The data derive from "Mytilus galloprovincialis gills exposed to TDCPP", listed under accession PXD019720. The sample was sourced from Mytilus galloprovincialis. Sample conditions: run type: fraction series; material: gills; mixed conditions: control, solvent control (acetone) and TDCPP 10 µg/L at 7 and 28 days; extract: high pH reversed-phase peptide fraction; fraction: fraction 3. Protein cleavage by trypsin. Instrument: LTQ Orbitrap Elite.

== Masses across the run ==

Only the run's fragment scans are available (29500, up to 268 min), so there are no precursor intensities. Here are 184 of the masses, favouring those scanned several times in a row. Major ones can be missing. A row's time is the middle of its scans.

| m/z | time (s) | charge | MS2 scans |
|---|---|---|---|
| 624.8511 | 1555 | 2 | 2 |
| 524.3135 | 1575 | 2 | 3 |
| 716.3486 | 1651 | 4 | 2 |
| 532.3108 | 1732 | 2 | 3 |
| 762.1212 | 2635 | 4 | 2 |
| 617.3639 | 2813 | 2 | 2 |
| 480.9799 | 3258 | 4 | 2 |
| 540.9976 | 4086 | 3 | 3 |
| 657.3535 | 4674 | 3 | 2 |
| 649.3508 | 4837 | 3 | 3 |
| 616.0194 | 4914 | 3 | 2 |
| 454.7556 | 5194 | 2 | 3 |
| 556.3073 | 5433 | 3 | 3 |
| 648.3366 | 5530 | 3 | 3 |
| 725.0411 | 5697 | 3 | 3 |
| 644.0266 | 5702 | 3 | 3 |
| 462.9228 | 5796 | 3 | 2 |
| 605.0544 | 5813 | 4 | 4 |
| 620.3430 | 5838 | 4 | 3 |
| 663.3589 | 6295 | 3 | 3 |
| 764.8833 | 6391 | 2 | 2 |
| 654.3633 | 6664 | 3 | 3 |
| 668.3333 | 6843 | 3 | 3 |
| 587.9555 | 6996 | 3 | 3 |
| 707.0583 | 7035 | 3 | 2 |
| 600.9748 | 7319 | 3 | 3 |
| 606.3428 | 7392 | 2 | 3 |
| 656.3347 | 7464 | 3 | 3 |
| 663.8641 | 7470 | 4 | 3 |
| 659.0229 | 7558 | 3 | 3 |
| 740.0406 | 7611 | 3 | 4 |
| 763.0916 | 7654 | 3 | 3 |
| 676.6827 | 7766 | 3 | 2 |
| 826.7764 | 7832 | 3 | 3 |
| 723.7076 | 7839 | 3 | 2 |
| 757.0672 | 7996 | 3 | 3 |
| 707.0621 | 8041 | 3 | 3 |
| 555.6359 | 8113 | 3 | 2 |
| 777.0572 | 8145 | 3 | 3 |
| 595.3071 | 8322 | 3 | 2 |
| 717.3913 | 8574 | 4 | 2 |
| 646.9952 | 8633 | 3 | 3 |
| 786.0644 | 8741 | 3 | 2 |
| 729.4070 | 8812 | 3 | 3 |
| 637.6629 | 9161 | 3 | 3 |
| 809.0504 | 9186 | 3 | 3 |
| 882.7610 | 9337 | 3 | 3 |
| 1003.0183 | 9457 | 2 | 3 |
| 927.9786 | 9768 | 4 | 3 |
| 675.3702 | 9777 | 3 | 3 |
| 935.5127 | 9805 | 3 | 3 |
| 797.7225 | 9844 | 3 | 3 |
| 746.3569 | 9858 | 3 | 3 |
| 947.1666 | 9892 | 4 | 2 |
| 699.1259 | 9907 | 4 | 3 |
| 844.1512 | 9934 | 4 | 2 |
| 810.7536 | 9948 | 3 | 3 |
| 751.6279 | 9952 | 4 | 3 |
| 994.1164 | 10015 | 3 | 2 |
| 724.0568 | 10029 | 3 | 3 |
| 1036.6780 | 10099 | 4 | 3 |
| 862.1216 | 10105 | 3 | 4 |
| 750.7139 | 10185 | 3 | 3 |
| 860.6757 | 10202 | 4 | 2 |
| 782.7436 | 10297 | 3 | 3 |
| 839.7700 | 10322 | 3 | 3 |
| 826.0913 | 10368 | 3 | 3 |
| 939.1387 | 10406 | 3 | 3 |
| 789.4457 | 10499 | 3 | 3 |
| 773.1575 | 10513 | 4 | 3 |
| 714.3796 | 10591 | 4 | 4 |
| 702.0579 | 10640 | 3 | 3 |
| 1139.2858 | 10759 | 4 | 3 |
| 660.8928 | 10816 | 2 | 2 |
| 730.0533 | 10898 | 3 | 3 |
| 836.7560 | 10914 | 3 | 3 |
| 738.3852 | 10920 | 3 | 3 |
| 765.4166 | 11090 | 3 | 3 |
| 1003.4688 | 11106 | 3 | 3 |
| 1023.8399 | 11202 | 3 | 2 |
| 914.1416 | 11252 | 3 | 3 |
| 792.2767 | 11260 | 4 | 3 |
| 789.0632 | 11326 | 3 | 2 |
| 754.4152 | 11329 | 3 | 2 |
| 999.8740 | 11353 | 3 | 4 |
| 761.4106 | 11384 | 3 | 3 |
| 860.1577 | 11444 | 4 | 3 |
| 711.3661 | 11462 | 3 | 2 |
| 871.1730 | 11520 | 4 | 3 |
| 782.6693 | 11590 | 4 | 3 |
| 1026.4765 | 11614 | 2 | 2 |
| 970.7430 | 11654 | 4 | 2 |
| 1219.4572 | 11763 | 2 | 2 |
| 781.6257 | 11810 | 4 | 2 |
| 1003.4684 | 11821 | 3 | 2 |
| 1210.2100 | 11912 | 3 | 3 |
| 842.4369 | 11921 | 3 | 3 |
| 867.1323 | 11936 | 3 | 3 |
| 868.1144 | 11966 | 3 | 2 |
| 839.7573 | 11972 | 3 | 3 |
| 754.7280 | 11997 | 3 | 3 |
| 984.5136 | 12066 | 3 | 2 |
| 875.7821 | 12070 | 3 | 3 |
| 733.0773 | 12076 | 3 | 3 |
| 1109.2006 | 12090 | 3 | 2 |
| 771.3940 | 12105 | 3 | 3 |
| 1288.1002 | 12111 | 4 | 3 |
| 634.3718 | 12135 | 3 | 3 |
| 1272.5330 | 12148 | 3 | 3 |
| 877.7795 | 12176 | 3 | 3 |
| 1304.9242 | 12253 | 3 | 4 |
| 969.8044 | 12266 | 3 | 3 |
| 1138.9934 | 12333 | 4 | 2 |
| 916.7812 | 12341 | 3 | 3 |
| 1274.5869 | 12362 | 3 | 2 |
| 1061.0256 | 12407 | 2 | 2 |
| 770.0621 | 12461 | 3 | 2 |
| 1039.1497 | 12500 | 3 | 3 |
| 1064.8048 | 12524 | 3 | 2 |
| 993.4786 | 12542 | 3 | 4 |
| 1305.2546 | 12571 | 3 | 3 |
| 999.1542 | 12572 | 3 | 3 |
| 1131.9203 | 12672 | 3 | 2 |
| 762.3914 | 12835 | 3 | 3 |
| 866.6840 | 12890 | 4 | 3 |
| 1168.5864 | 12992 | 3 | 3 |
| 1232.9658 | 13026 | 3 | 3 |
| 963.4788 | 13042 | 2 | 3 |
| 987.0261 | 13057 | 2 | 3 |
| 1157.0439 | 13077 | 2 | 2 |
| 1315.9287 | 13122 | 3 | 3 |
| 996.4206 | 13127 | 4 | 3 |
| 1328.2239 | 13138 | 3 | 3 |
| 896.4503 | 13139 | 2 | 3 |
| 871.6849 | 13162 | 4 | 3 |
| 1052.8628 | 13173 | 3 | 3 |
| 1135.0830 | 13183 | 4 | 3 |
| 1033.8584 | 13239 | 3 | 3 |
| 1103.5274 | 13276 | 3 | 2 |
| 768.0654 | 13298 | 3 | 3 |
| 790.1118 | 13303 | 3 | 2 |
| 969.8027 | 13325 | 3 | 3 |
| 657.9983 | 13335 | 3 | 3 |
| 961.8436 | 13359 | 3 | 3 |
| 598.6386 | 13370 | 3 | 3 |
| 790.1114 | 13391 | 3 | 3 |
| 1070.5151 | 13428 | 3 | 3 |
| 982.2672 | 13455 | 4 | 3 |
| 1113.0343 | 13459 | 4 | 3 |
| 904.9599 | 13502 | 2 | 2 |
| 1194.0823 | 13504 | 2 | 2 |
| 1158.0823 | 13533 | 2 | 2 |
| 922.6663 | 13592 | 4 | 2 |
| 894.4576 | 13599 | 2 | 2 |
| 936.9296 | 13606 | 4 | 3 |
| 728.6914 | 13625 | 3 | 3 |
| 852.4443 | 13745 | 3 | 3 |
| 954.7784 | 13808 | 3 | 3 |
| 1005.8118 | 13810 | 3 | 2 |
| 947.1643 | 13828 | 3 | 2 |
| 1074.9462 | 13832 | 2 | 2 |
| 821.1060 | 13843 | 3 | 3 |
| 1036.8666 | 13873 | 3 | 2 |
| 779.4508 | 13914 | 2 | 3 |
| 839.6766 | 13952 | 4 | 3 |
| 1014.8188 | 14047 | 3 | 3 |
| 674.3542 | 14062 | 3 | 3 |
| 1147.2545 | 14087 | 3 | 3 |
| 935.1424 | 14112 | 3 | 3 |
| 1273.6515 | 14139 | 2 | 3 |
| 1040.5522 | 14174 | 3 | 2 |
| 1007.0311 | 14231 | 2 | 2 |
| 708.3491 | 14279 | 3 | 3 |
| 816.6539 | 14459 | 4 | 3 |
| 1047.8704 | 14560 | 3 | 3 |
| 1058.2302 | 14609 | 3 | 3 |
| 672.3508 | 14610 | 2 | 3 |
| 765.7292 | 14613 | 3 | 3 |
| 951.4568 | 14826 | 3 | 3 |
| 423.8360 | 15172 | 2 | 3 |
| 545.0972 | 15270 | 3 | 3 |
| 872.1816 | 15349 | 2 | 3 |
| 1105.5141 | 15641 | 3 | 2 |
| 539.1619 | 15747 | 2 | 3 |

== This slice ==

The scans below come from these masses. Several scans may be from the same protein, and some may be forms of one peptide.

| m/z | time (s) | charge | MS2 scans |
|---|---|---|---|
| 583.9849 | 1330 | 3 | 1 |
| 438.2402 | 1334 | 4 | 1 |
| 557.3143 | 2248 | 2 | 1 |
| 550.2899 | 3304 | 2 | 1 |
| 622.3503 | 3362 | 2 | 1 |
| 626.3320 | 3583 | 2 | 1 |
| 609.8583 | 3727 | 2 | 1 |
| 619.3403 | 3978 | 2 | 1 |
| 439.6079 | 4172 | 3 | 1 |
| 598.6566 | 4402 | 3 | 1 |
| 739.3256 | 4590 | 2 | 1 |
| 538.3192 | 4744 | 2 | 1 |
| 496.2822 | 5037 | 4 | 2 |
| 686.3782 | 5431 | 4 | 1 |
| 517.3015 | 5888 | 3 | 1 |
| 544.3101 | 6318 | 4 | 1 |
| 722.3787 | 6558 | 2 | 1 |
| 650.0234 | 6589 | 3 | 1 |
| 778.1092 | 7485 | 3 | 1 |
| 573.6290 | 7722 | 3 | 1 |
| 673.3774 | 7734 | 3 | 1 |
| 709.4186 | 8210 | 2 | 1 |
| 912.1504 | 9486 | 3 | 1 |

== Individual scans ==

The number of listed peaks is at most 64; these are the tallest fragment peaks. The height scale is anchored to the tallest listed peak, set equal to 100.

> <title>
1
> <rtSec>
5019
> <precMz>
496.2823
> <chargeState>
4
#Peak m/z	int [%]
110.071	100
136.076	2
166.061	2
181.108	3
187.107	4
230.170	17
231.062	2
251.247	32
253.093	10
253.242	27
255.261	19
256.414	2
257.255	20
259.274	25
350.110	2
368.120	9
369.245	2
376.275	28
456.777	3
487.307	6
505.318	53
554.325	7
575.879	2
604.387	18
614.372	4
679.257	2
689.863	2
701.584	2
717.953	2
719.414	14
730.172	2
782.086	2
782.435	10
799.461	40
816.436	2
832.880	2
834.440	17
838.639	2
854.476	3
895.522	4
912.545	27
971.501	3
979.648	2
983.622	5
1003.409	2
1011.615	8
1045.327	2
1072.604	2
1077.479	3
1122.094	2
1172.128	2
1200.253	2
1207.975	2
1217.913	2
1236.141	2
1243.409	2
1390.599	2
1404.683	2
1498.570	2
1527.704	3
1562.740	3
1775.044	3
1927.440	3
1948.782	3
Likeliest peptide: [+229.1629]-RQGIDLVHDDVEK[+229.1629], secure, 99%
Interpreted peaks: 110.071: Imm-H | 230.170: cleaved tag | 231.062: DD internal | 253.093: HD internal | 368.120: HDD internal | 376.275: y1 | 456.777: b6 2+ | 487.307: y2-H2O | 505.318: y2 | 554.325: b3-NH3 | 604.387: y3 | 689.863: b10 2+ | 719.414: y4 | 782.435: b5-NH3 | 799.461: b5 | 816.436: y5-H2O | 834.440: y5 | 895.522: b6-NH3 | 912.545: b6 | 971.501: y6 | 983.622: a7 | 1011.615: b7

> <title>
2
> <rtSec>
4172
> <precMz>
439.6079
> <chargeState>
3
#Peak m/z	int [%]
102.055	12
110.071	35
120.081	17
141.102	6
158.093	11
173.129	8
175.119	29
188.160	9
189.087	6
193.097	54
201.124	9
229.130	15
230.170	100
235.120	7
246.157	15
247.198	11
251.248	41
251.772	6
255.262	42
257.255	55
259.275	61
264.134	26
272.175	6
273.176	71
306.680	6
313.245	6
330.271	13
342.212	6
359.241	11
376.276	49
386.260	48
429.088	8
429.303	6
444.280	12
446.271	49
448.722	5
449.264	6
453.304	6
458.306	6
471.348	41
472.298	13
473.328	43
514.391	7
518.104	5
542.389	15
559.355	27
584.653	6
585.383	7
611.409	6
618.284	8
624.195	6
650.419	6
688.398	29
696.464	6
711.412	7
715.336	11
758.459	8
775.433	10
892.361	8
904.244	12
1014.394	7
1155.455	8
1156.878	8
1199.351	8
Likeliest peptide: LK[+229.1629]ASELSLAR, secure, 99%
Interpreted peaks: 102.055: Imm-E | 158.093: y1-NH3 | 175.119: y1 | 229.130: y2-NH3 | 230.170: cleaved tag | 246.157: y2 | 342.212: y3-NH3 | 359.241: y3 | 446.271: y4 | 471.348: b2 | 514.391: a3 | 542.389: b3 | 559.355: y5 | 611.409: b4-H2O | 688.398: y6 | 758.459: b5 | 775.433: y7

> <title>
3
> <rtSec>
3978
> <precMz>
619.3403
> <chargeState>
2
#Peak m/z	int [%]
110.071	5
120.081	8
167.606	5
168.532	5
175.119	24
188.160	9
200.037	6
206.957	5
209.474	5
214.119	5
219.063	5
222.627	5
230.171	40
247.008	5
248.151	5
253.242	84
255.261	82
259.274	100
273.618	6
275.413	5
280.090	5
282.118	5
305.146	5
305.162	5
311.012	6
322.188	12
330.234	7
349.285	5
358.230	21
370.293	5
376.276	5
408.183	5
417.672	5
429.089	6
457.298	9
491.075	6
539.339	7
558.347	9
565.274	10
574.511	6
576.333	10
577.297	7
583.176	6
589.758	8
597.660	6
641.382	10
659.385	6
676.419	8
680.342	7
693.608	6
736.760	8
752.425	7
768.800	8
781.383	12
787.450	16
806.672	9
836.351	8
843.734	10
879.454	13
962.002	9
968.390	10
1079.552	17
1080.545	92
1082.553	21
Likeliest peptide: [+229.1629]-QVTTQEFR, secure, 99%
Interpreted peaks: 120.081: Imm-F | 175.119: y1 | 230.171: cleaved tag | 305.162: y2-NH3 | 322.188: y2 | 330.234: a1 | 358.230: b1 | 457.298: b2 | 558.347: b3 | 641.382: b4-H2O | 659.385: b4 | 680.342: y5 | 781.383: y6 | 787.450: b5

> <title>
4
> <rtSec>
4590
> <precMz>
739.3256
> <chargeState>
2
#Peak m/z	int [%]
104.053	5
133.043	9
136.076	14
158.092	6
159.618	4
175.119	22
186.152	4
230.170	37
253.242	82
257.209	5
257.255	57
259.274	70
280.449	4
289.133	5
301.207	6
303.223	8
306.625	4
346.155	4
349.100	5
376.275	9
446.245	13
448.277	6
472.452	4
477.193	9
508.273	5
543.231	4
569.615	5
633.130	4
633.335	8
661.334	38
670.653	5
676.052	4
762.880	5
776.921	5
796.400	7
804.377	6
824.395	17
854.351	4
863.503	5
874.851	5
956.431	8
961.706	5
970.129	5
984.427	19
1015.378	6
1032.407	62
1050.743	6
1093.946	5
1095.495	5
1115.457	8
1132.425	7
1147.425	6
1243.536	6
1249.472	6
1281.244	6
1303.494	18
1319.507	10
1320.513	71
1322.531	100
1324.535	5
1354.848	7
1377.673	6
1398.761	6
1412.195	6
Likeliest peptide: [+229.1629]-TDSQYC[+57.0215]MGMR, secure, 99%
Interpreted peaks: 104.053: Imm-M | 133.043: Imm-C(cam) | 136.076: Imm-Y | 158.092: y1-NH3 | 175.119: y1 | 230.170: cleaved tag | 289.133: y2-NH3 | 303.223: a1 | 346.155: y3-NH3 | 349.100: C[+57.0215]MG internal | 446.245: b2 | 477.193: y4-NH3 | 633.335: a4 | 661.334: b4 | 796.400: a5 | 824.395: b5 | 956.431: a6 | 984.427: b6 | 1015.378: y8-NH3 | 1032.407: y8 | 1115.457: b7 | 1147.425: y9

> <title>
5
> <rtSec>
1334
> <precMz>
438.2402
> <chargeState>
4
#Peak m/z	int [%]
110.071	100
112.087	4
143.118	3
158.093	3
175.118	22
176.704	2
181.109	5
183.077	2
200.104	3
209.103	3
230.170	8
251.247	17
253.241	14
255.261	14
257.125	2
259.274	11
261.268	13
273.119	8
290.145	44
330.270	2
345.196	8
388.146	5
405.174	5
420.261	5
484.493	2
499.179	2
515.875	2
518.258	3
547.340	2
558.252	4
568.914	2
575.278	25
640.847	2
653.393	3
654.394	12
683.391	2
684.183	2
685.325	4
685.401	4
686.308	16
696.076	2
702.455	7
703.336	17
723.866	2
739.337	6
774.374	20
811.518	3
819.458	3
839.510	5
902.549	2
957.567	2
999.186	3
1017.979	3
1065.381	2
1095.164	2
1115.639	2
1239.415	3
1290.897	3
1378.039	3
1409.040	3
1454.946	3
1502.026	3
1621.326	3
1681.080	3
Likeliest peptide: [+229.1629]-DK[+229.1629]HHAQGLDDR, secure, 99%
Interpreted peaks: 110.071: Imm-H | 112.087: Imm-R-NH3 | 158.093: y1-NH3 | 175.118: y1 | 181.109: HA-CO internal | 200.104: AQ internal | 209.103: HA internal | 230.170: cleaved tag | 257.125: AQG internal | 273.119: y2-NH3 | 290.145: y2 | 345.196: b1 | 388.146: y3-NH3 | 405.174: y3 | 420.261: b3 2+ | 518.258: y4 | 558.252: y5-NH3 | 575.278: y5 | 685.325: y6-H2O | 686.308: y6-NH3 | 702.455: b2 | 703.336: y6 | 774.374: y7 | 811.518: a3 | 839.510: b3

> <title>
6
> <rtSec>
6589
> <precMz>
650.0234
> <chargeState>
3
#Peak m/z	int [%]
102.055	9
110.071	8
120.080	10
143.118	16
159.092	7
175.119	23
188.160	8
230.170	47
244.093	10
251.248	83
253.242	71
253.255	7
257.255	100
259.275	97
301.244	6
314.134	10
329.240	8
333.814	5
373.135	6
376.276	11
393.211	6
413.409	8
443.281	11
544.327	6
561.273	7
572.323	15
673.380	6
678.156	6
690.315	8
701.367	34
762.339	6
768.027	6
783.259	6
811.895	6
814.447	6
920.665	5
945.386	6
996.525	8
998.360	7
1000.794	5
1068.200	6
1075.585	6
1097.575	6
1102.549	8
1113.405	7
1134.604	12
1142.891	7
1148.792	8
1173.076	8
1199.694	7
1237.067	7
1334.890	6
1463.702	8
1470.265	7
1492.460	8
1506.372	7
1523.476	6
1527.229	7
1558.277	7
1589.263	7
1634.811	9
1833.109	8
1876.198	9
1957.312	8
Likeliest peptide: [+229.1629]-VNEELTADEWK[+229.1629]R, probable, 90%
Interpreted peaks: 102.055: Imm-E | 159.092: Imm-W | 175.119: y1 | 230.170: cleaved tag | 301.244: a1 | 329.240: b1 | 443.281: b2 | 544.327: a3 | 572.323: b3 | 701.367: b4 | 814.447: b5 | 1134.604: y7

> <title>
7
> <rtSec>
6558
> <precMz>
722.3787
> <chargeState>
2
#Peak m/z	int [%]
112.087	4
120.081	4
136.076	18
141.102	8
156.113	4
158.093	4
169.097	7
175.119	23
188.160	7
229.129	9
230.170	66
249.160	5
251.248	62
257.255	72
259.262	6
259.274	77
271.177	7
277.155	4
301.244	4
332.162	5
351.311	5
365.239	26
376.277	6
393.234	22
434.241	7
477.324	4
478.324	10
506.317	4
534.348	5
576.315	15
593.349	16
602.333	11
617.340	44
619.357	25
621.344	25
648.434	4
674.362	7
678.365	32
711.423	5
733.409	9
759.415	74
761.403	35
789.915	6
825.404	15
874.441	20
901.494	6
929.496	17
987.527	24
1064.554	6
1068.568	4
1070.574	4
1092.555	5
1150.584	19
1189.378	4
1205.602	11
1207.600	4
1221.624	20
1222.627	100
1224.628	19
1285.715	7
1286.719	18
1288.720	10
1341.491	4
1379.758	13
Likeliest peptide: [+229.1629]-YIDGM[+15.9949]PAYLR, secure, 99%
Interpreted peaks: 112.087: Imm-R-NH3 | 136.076: Imm-Y | 158.093: y1-NH3 | 175.119: y1 | 230.170: cleaved tag | 271.177: y2-NH3 | 332.162: PAY internal | 365.239: a1 | 393.234: b1 | 434.241: y3-NH3 | 478.324: a2 | 506.317: b2 | 593.349: a3 | 602.333: y5-NH3 | 619.357: y5 | 621.344: b3 | 678.365: b4 | 759.415: y7-CH4SO | 761.403: b5-CH4SO | 825.404: b5 | 874.441: y8-CH4SO | 929.496: b7-CH4SO | 987.527: y9-CH4SO | 1092.555: b8-CH4SO

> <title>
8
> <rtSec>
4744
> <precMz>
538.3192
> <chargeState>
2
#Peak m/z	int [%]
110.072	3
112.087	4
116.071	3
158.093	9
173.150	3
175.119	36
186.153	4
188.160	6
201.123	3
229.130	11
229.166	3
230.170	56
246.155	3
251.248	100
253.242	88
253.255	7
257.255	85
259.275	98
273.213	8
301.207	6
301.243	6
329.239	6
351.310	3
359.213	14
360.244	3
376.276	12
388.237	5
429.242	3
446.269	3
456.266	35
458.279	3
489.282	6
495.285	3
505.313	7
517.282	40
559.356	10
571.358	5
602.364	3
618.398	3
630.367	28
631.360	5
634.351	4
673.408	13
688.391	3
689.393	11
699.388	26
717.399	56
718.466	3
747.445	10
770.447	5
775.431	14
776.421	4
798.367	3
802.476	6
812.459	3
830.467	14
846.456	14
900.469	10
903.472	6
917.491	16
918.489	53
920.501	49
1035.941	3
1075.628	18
Against scan 2, this peptide measures about 241.18 Da lighter. The peaks in common include that scan's y1, y2, y4, y5, y6 and y7. Shifted by that mass: scan 2's b3 to 301.207 (b1 here), b5 to 517.282 (b3 here).
Likeliest peptide: [+229.1629]-ASELSLAR, secure, 99%
Interpreted peaks: 112.087: Imm-R-NH3 | 158.093: y1-NH3 | 175.119: y1 | 229.130: y2-NH3 | 230.170: cleaved tag | 246.155: y2 | 273.213: a1 | 301.207: b1 | 360.244: a2 | 388.237: b2 | 429.242: y4-NH3 | 446.269: y4 | 489.282: a3 | 517.282: b3 | 559.356: y5 | 630.367: b4 | 688.391: y6 | 699.388: b5-H2O | 717.399: b5 | 775.431: y7 | 812.459: b6-H2O | 1075.628: precursor

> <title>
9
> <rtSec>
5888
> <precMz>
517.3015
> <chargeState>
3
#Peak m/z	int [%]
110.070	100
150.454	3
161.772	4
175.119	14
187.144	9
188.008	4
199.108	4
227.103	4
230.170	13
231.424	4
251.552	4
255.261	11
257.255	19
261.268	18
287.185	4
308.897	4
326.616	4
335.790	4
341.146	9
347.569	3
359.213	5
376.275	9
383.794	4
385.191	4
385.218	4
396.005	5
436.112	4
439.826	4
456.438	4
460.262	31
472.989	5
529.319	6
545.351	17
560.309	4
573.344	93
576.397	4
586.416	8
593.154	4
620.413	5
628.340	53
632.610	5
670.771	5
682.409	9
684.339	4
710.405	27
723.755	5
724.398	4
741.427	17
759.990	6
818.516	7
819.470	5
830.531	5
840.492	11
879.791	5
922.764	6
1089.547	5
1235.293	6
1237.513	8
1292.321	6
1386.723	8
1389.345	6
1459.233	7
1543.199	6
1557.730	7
Likeliest peptide: [+229.1629]-ETIHVIPENLR, secure, 99%
Interpreted peaks: 110.070: Imm-H | 175.119: y1 | 199.108: PE-CO internal | 227.103: PE internal | 230.170: cleaved tag | 341.146: PEN internal | 359.213: b1 | 385.218: y3-NH3 | 460.262: b2 | 545.351: a3 | 573.344: b3 | 628.340: y5 | 682.409: a4 | 710.405: b4 | 724.398: y6-NH3 | 741.427: y6 | 840.492: y7

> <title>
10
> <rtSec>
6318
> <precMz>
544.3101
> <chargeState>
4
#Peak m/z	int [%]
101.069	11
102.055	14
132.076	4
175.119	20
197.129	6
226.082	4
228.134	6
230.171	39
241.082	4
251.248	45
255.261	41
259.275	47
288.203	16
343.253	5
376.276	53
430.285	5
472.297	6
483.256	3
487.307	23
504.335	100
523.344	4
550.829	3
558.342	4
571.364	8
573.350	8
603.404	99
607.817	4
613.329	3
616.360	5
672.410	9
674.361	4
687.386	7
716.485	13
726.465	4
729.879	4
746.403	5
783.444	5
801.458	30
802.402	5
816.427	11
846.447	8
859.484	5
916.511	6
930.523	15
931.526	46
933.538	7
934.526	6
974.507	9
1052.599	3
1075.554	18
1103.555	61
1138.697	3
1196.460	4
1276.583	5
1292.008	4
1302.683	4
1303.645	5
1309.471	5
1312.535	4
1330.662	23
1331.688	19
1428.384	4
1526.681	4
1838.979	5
Likeliest peptide: [+229.1629]-RTETEQELNQIVQK[+229.1629], secure, 99%
Interpreted peaks: 102.055: Imm-E | 228.134: LN internal | 230.171: cleaved tag | 376.276: y1 | 487.307: y2-NH3 | 504.335: y2 | 603.404: y3 | 616.360: b3 | 716.485: y4 | 729.879: b10 2+ | 846.447: b5 | 974.507: b6 | 1075.554: a7 | 1103.555: b7 | 1302.683: a9 | 1330.662: b9

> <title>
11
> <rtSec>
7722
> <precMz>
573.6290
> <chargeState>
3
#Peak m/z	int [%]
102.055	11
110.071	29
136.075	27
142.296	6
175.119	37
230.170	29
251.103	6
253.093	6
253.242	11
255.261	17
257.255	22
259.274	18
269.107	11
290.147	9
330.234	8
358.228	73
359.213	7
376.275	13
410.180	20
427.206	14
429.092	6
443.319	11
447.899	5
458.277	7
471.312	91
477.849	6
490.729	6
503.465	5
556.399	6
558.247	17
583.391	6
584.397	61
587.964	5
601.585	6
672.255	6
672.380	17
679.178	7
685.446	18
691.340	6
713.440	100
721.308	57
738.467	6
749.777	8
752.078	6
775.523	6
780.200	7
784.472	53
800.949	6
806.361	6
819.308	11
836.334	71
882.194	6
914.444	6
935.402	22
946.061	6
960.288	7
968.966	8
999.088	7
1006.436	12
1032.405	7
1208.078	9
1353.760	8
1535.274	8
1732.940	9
Likeliest peptide: [+229.1629]-QILEAVDYMHDR, secure, 99%
Interpreted peaks: 102.055: Imm-E | 110.071: Imm-H | 136.075: Imm-Y | 175.119: y1 | 230.170: cleaved tag | 253.093: HD internal | 269.107: MH internal | 290.147: y2 | 330.234: a1 | 358.228: b1 | 410.180: y3-NH3 | 427.206: y3 | 443.319: a2 | 471.312: b2 | 556.399: a3 | 558.247: y4 | 584.397: b3 | 685.446: a4 | 713.440: b4 | 721.308: y5 | 784.472: b5 | 819.308: y6-NH3 | 836.334: y6 | 935.402: y7 | 1006.436: y8

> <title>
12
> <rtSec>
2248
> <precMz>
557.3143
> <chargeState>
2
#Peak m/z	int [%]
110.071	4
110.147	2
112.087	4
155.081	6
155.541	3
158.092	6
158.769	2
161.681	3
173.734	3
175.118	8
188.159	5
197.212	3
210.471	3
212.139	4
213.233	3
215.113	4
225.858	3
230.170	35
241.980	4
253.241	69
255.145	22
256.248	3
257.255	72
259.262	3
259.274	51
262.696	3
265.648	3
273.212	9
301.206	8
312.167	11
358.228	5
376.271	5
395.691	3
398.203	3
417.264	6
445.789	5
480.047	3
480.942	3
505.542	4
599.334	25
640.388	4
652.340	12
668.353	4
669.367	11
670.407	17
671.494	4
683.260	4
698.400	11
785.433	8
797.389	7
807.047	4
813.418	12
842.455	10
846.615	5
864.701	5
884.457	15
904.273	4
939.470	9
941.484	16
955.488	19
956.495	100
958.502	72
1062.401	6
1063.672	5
Likeliest peptide: [+229.1629]-AGSPGVSGPR, secure, 99%
Interpreted peaks: 112.087: Imm-R-NH3 | 158.092: y1-NH3 | 175.118: y1 | 230.170: cleaved tag | 255.145: y2-NH3 | 273.212: a1 | 301.206: b1 | 312.167: y3-NH3 | 358.228: b2 | 398.203: PGVSG internal | 417.264: a3 | 599.334: b5 | 652.340: y7-NH3 | 669.367: y7 | 670.407: a6 | 698.400: b6 | 785.433: b7 | 813.418: y9 | 842.455: b8

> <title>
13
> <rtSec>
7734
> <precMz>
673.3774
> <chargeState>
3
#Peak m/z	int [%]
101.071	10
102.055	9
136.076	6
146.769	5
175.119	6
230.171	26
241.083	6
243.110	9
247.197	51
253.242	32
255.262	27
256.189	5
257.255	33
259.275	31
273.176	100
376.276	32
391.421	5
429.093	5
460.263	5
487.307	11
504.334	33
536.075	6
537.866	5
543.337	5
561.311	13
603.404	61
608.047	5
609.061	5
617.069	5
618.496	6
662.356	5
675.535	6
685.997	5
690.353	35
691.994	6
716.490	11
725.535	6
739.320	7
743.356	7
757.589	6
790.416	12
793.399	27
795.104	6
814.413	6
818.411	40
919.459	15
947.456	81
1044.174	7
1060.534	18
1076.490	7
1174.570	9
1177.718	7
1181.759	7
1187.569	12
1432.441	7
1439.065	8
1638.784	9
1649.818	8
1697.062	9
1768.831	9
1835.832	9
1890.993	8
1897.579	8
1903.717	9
Relative to scan 10, the neutral mass is about 156.10 Da lighter. Shared peaks include scan 10's y1, y2, y3 and y4. Shifted by that mass: scan 10's b3 to 460.263 (b2 here), b5 to 690.353 (b4 here), b6 to 818.411 (b5 here), b7 to 947.456 (b6 here), b9 to 1174.570 (b8 here).
Likeliest peptide: [+229.1629]-TETEQELNQIVQK[+229.1629], secure, 99%
Interpreted peaks: 101.071: Imm-Q | 102.055: Imm-E | 230.171: cleaved tag | 376.276: y1 | 460.263: b2 | 487.307: y2-NH3 | 504.334: y2 | 561.311: b3 | 603.404: y3 | 662.356: a4 | 690.353: b4 | 716.490: y4 | 790.416: a5 | 818.411: b5 | 919.459: a6 | 947.456: b6 | 1060.534: b7 | 1174.570: b8

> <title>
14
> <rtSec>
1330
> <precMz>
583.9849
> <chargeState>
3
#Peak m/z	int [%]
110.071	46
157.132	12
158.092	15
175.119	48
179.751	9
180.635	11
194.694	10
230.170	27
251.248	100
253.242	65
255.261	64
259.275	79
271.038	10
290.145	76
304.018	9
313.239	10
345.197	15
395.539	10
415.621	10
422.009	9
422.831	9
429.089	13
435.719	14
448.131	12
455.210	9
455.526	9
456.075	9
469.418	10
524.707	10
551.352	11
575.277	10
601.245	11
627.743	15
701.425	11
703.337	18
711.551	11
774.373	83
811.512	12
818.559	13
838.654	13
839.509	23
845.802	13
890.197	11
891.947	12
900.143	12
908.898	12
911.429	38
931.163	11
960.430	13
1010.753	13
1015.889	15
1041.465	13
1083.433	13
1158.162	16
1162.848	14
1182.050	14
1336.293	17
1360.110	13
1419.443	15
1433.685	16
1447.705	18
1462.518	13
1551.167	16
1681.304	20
Same neutral mass as scan 5, in a different charge state and at about the same time. Recurring here: that scan's b1, b3, y1, y2, y5, y6 and y7.
Likeliest peptide: [+229.1629]-DK[+229.1629]HHAQGLDDR, secure, 99%
Interpreted peaks: 110.071: Imm-H | 158.092: y1-NH3 | 175.119: y1 | 230.170: cleaved tag | 290.145: y2 | 345.197: b1 | 575.277: y5 | 703.337: y6 | 774.373: y7 | 811.512: a3 | 839.509: b3 | 911.429: y8

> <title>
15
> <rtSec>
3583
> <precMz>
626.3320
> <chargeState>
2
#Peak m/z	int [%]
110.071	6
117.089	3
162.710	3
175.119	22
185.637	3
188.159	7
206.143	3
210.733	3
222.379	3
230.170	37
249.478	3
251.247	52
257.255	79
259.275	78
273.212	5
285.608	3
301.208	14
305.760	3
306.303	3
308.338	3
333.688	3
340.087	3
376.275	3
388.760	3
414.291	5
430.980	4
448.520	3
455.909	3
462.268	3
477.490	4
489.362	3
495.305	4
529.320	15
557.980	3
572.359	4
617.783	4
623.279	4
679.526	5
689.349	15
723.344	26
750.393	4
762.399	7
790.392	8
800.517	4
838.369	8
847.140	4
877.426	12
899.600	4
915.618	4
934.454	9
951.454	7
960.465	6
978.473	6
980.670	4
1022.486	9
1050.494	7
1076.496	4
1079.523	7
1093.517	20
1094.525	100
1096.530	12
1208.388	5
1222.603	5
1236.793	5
Likeliest peptide: [+229.1629]-ALDC[+57.0215]TSTVR, secure, 99%
Interpreted peaks: 175.119: y1 | 230.170: cleaved tag | 273.212: a1 | 301.208: b1 | 414.291: b2 | 462.268: y4 | 529.320: b3 | 689.349: b4 | 723.344: y6 | 762.399: a5 | 790.392: b5 | 838.369: y7 | 877.426: b6 | 951.454: y8 | 960.465: b7-H2O | 978.473: b7

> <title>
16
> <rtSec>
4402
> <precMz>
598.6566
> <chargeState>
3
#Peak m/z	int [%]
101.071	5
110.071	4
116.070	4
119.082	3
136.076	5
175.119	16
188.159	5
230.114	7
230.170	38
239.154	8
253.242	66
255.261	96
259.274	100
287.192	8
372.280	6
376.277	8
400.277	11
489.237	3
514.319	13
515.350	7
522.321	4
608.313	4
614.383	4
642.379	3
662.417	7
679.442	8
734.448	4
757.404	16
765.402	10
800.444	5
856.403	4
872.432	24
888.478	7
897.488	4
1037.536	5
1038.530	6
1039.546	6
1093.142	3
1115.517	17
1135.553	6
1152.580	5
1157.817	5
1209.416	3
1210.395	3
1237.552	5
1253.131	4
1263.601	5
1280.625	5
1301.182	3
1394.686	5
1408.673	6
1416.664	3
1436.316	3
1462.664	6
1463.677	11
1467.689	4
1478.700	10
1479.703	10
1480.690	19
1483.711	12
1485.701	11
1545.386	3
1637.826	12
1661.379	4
Likeliest peptide: [+229.1629]-GLNQDDQDFK[+229.1629]R, secure, 99%
Interpreted peaks: 101.071: Imm-Q | 175.119: y1 | 230.170: cleaved tag | 287.192: b1 | 372.280: a2 | 400.277: b2 | 514.319: b3 | 515.350: y2-NH3 | 614.383: a4 | 642.379: b4 | 662.417: y3-NH3 | 679.442: y3 | 757.404: b5 | 872.432: b6 | 1115.517: b8 | 1135.553: y7-NH3 | 1152.580: y7 | 1394.686: y9

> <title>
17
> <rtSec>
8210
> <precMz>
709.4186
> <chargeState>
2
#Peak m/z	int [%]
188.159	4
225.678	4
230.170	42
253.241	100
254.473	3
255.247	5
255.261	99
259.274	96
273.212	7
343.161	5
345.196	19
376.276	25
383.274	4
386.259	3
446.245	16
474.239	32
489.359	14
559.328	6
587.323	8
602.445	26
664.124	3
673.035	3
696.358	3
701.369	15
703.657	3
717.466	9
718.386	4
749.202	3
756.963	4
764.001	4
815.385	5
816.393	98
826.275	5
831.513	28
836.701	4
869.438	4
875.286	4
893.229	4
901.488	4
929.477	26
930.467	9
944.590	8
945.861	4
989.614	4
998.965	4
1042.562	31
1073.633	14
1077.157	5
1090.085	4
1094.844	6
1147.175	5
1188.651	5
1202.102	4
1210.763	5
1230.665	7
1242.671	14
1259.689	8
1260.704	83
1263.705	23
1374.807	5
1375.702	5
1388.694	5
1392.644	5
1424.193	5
Likeliest peptide: [+229.1629]-DEINDLLK[+229.1629], secure, 99%
Interpreted peaks: 230.170: cleaved tag | 343.161: IND internal | 345.196: b1 | 376.276: y1 | 446.245: a2 | 474.239: b2 | 489.359: y2 | 559.328: a3 | 587.323: b3 | 602.445: y3 | 701.369: b4 | 717.466: y4 | 816.393: b5 | 831.513: y5 | 901.488: a6 | 929.477: b6 | 944.590: y6 | 1042.562: b7 | 1073.633: y7

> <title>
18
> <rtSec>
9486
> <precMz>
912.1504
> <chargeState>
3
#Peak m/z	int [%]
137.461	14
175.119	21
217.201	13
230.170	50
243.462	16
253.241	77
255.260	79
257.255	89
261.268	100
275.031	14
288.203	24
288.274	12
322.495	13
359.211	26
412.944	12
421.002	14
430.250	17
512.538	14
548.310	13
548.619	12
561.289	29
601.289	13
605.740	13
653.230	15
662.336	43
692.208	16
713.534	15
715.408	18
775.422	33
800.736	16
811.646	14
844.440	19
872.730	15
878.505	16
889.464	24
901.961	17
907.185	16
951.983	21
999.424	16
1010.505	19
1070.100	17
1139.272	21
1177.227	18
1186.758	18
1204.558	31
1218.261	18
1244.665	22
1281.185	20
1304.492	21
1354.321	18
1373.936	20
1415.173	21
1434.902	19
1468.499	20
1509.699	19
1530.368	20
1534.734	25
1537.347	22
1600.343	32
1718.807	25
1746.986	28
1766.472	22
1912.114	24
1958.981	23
Likeliest peptide: [+229.1629]-EAMTINAEDLTDK[+229.1629]ELANELR, secure, 99%
Interpreted peaks: 175.119: y1 | 230.170: cleaved tag | 288.203: y2 | 359.211: b1 | 430.250: b2 | 561.289: b3 | 662.336: b4 | 715.408: y6 | 775.422: b5 | 889.464: b6 | 1204.558: b9

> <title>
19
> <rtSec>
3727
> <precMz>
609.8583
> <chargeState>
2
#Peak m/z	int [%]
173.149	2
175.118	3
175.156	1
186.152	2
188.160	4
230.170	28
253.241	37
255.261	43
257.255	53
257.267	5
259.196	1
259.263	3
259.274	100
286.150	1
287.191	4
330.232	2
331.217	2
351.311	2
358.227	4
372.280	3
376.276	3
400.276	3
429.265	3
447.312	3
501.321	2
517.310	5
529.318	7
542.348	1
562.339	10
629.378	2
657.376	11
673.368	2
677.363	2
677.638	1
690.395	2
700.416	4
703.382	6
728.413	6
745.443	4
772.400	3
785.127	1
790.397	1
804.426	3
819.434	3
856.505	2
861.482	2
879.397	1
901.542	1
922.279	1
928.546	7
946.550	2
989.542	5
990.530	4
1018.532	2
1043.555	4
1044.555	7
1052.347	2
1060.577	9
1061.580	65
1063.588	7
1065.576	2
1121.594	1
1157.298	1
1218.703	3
Likeliest peptide: [+229.1629]-LGEQDAK[+229.1629], outside chance, 30%; alternatively [+229.1629]-GLEQDAK[+229.1629], outside chance, 25%; alternatively [+229.1629]-GLEQAK[+229.1629]D, outside chance, 5%; alternatively another sequence or form, uncertain, 40%
Interpreted peaks (first sequence): 230.170: cleaved tag | 372.280: a2 | 376.276: y1 | 400.276: b2 | 447.312: y2 | 501.321: a3 | 529.318: b3 | 562.339: y3 | 629.378: a4 | 657.376: b4 | 673.368: y4-NH3 | 690.395: y4 | 772.400: b5 | 819.434: y5 | 1218.703: precursor

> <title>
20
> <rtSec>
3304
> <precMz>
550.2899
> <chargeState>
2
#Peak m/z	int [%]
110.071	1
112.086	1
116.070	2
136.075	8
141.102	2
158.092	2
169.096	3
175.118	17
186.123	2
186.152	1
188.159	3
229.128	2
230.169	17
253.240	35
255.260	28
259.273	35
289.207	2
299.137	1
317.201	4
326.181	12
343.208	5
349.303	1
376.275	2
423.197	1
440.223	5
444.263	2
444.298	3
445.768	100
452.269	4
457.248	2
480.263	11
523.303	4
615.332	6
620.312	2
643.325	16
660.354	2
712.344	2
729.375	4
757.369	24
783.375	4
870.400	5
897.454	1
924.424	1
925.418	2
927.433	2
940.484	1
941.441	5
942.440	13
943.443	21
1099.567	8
Likeliest peptide: [+229.1629]-SYYNPAR, secure, 99%
Interpreted peaks: 112.086: Imm-R-NH3 | 136.075: Imm-Y | 158.092: y1-NH3 | 175.118: y1 | 229.128: y4 2+ | 230.169: cleaved tag | 289.207: a1 | 317.201: b1 | 326.181: y3-NH3 | 343.208: y3 | 440.223: y4-NH3 | 452.269: a2 | 457.248: y4 | 480.263: b2 | 615.332: a3 | 620.312: y5 | 643.325: b3 | 729.375: a4 | 757.369: b4 | 783.375: y6 | 1099.567: precursor

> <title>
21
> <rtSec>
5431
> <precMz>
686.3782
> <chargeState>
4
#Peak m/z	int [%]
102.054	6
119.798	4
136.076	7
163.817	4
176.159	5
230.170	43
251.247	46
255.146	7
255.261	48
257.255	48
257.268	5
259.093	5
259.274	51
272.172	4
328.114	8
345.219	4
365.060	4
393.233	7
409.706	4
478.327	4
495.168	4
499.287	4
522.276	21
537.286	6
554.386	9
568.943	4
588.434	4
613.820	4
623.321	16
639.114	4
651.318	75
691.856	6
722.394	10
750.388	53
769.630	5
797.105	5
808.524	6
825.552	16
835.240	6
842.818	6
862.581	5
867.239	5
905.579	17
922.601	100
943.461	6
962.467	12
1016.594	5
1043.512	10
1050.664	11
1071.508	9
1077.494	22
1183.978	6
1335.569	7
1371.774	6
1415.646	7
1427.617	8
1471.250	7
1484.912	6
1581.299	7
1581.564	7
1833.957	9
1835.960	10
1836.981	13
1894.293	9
Likeliest peptide: [+229.1629]-YEEVPDDEEK[+229.1629]QPPVK[+229.1629]PR, secure, 99%
Interpreted peaks: 102.054: Imm-E | 136.076: Imm-Y | 230.170: cleaved tag | 255.146: y2-NH3 | 259.093: EE internal | 272.172: y2 | 328.114: PDD internal | 393.233: b1 | 522.276: b2 | 554.386: PVK[+229.1629] internal | 623.321: a3 | 651.318: b3 | 722.394: a4 | 750.388: b4 | 808.524: y5-NH3 | 825.552: y5 | 905.579: y6-NH3 | 922.601: y6 | 943.461: PDDEEK[+229.1629] internal | 962.467: b6 | 1050.664: y7 | 1077.494: b7 | 1335.569: b9

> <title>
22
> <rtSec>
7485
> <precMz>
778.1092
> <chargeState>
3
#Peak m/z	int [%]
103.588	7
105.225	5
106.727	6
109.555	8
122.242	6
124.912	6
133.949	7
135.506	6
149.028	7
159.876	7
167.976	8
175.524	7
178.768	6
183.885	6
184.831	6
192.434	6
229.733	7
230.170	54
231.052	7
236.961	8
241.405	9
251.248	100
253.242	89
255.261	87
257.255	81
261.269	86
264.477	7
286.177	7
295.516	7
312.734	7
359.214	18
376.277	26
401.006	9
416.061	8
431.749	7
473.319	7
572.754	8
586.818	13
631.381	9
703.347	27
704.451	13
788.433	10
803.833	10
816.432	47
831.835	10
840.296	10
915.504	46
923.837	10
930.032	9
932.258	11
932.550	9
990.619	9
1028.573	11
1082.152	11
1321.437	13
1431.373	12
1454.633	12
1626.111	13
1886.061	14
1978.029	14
Likeliest peptide: [+229.1629]-ETENLVLTDRVETLNK[+229.1629], secure, 99%
Interpreted peaks: 230.170: cleaved tag | 359.214: b1 | 376.277: y1 | 703.347: b4 | 704.451: y4 | 788.433: a5 | 816.432: b5 | 915.504: b6 | 1028.573: b7

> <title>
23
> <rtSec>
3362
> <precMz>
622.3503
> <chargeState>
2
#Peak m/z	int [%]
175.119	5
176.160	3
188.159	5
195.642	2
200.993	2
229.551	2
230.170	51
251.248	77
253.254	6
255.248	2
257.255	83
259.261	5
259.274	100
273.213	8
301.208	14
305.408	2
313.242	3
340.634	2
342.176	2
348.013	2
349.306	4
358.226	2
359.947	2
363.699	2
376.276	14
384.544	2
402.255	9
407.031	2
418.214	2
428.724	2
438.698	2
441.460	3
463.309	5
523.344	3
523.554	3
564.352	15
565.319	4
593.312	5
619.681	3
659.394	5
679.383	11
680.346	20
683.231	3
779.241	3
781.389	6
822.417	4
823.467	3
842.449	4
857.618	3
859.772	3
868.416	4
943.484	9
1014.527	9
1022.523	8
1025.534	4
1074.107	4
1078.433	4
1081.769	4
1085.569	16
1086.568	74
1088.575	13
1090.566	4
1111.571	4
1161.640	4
Likeliest peptide: [+229.1629]-ATYDTSK[+229.1629], secure, 99%
Interpreted peaks: 230.170: cleaved tag | 273.213: a1 | 301.208: b1 | 376.276: y1 | 402.255: b2 | 463.309: y2 | 564.352: y3 | 565.319: b3 | 679.383: y4 | 680.346: b4 | 781.389: b5 | 842.449: y5 | 943.484: y6

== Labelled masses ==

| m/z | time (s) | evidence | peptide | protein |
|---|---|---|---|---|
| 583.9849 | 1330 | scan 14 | [+229.1629]-DK[+229.1629]HHAQGLDDR | Tektin (A0A8B6HQ37) |
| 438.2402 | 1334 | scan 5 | [+229.1629]-DK[+229.1629]HHAQGLDDR | Tektin (A0A8B6HQ37) |
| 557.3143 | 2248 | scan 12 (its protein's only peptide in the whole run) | [+229.1629]-AGSPGVSGPR | Uncharacterized protein (A0A8B6EZW5) (rests on one peptide) |
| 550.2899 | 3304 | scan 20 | [+229.1629]-SYYNPAR | Tektin (A0A8B6HQ37) |
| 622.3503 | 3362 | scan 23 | [+229.1629]-ATYDTSK[+229.1629] | Metastasis-associated protein MTA (A0A8B6DSR0) |
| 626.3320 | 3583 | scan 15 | [+229.1629]-ALDC[+57.0215]TSTVR | Metastasis-associated protein MTA (A0A8B6DSR0) |
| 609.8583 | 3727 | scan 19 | [+229.1629]-LGEQDAK[+229.1629] (only a guess) | - |
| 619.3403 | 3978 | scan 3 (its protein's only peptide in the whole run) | [+229.1629]-QVTTQEFR | Thioredoxin domain-containing protein (A0A8B6D231) (rests on one peptide) |
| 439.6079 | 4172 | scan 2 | LK[+229.1629]ASELSLAR | Tektin (A0A8B6HQ37) |
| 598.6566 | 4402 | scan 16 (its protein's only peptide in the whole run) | [+229.1629]-GLNQDDQDFK[+229.1629]R | EF-hand domain-containing protein (A0A8B6CC76) (rests on one peptide) |
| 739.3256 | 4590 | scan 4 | [+229.1629]-TDSQYC[+57.0215]MGMR | Tektin (A0A8B6HQ37) |
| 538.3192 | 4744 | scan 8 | [+229.1629]-ASELSLAR | Tektin (A0A8B6HQ37) |
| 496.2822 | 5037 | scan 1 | [+229.1629]-RQGIDLVHDDVEK[+229.1629] | Tektin (A0A8B6HQ37) |
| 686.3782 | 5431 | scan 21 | [+229.1629]-YEEVPDDEEK[+229.1629]QPPVK[+229.1629]PR | LEM domain-containing protein (A0A8B6C2F3) |
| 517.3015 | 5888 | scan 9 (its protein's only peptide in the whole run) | [+229.1629]-ETIHVIPENLR | Protein kinase domain-containing protein (A0A8B6GRC5) (rests on one peptide) |
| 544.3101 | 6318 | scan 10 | [+229.1629]-RTETEQELNQIVQK[+229.1629] | Rootletin (A0A8B6DRF6) |
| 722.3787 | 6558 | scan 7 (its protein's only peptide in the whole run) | [+229.1629]-YIDGM[+15.9949]PAYLR | Laminin G domain-containing protein (A0A8B6CD52) (rests on one peptide) |
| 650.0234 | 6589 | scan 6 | [+229.1629]-VNEELTADEWK[+229.1629]R | Kinesin-like protein (A0A8B6GL53) |
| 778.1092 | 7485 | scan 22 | [+229.1629]-ETENLVLTDRVETLNK[+229.1629] | Rootletin (A0A8B6DRF6) |
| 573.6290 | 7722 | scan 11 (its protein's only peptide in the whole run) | [+229.1629]-QILEAVDYMHDR | Calcium/calmodulin-dependent protein kinase I (A0A8B6FF29) (rests on one peptide) |
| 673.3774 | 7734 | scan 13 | [+229.1629]-TETEQELNQIVQK[+229.1629] | Rootletin (A0A8B6DRF6) |
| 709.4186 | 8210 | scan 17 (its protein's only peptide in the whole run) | [+229.1629]-DEINDLLK[+229.1629] | Selenoprotein F/M domain-containing protein (A0A8B6G4G0) (rests on one peptide) |
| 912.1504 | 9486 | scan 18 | [+229.1629]-EAMTINAEDLTDK[+229.1629]ELANELR | LEM domain-containing protein (A0A8B6C2F3) |

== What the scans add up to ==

- Scans 1, 2, 4, 5, 8, 14 and 20: 6 peptides of Tektin (MGAL_10B037938, A0A8B6HQ37). These scans cover residues 75-81, 199-211, 254-264, 432-441 and 462-471 of its 489 residues.
- Scans 10, 13 and 22: 3 peptides of Rootletin (MGAL_10B000947, A0A8B6DRF6). These scans cover residues 5-20 and 151-164 of its 210 residues.
- Scans 15 and 23: 2 peptides of Metastasis-associated protein MTA (MGAL_10B092860, A0A8B6DSR0). These scans cover residues 210-218 and 245-251 of its 723 residues.
- Scans 18 and 21: 2 peptides of LEM domain-containing protein (MGAL_10B036253, A0A8B6C2F3). These scans cover residues 98-117 and 159-175 of its 285 residues.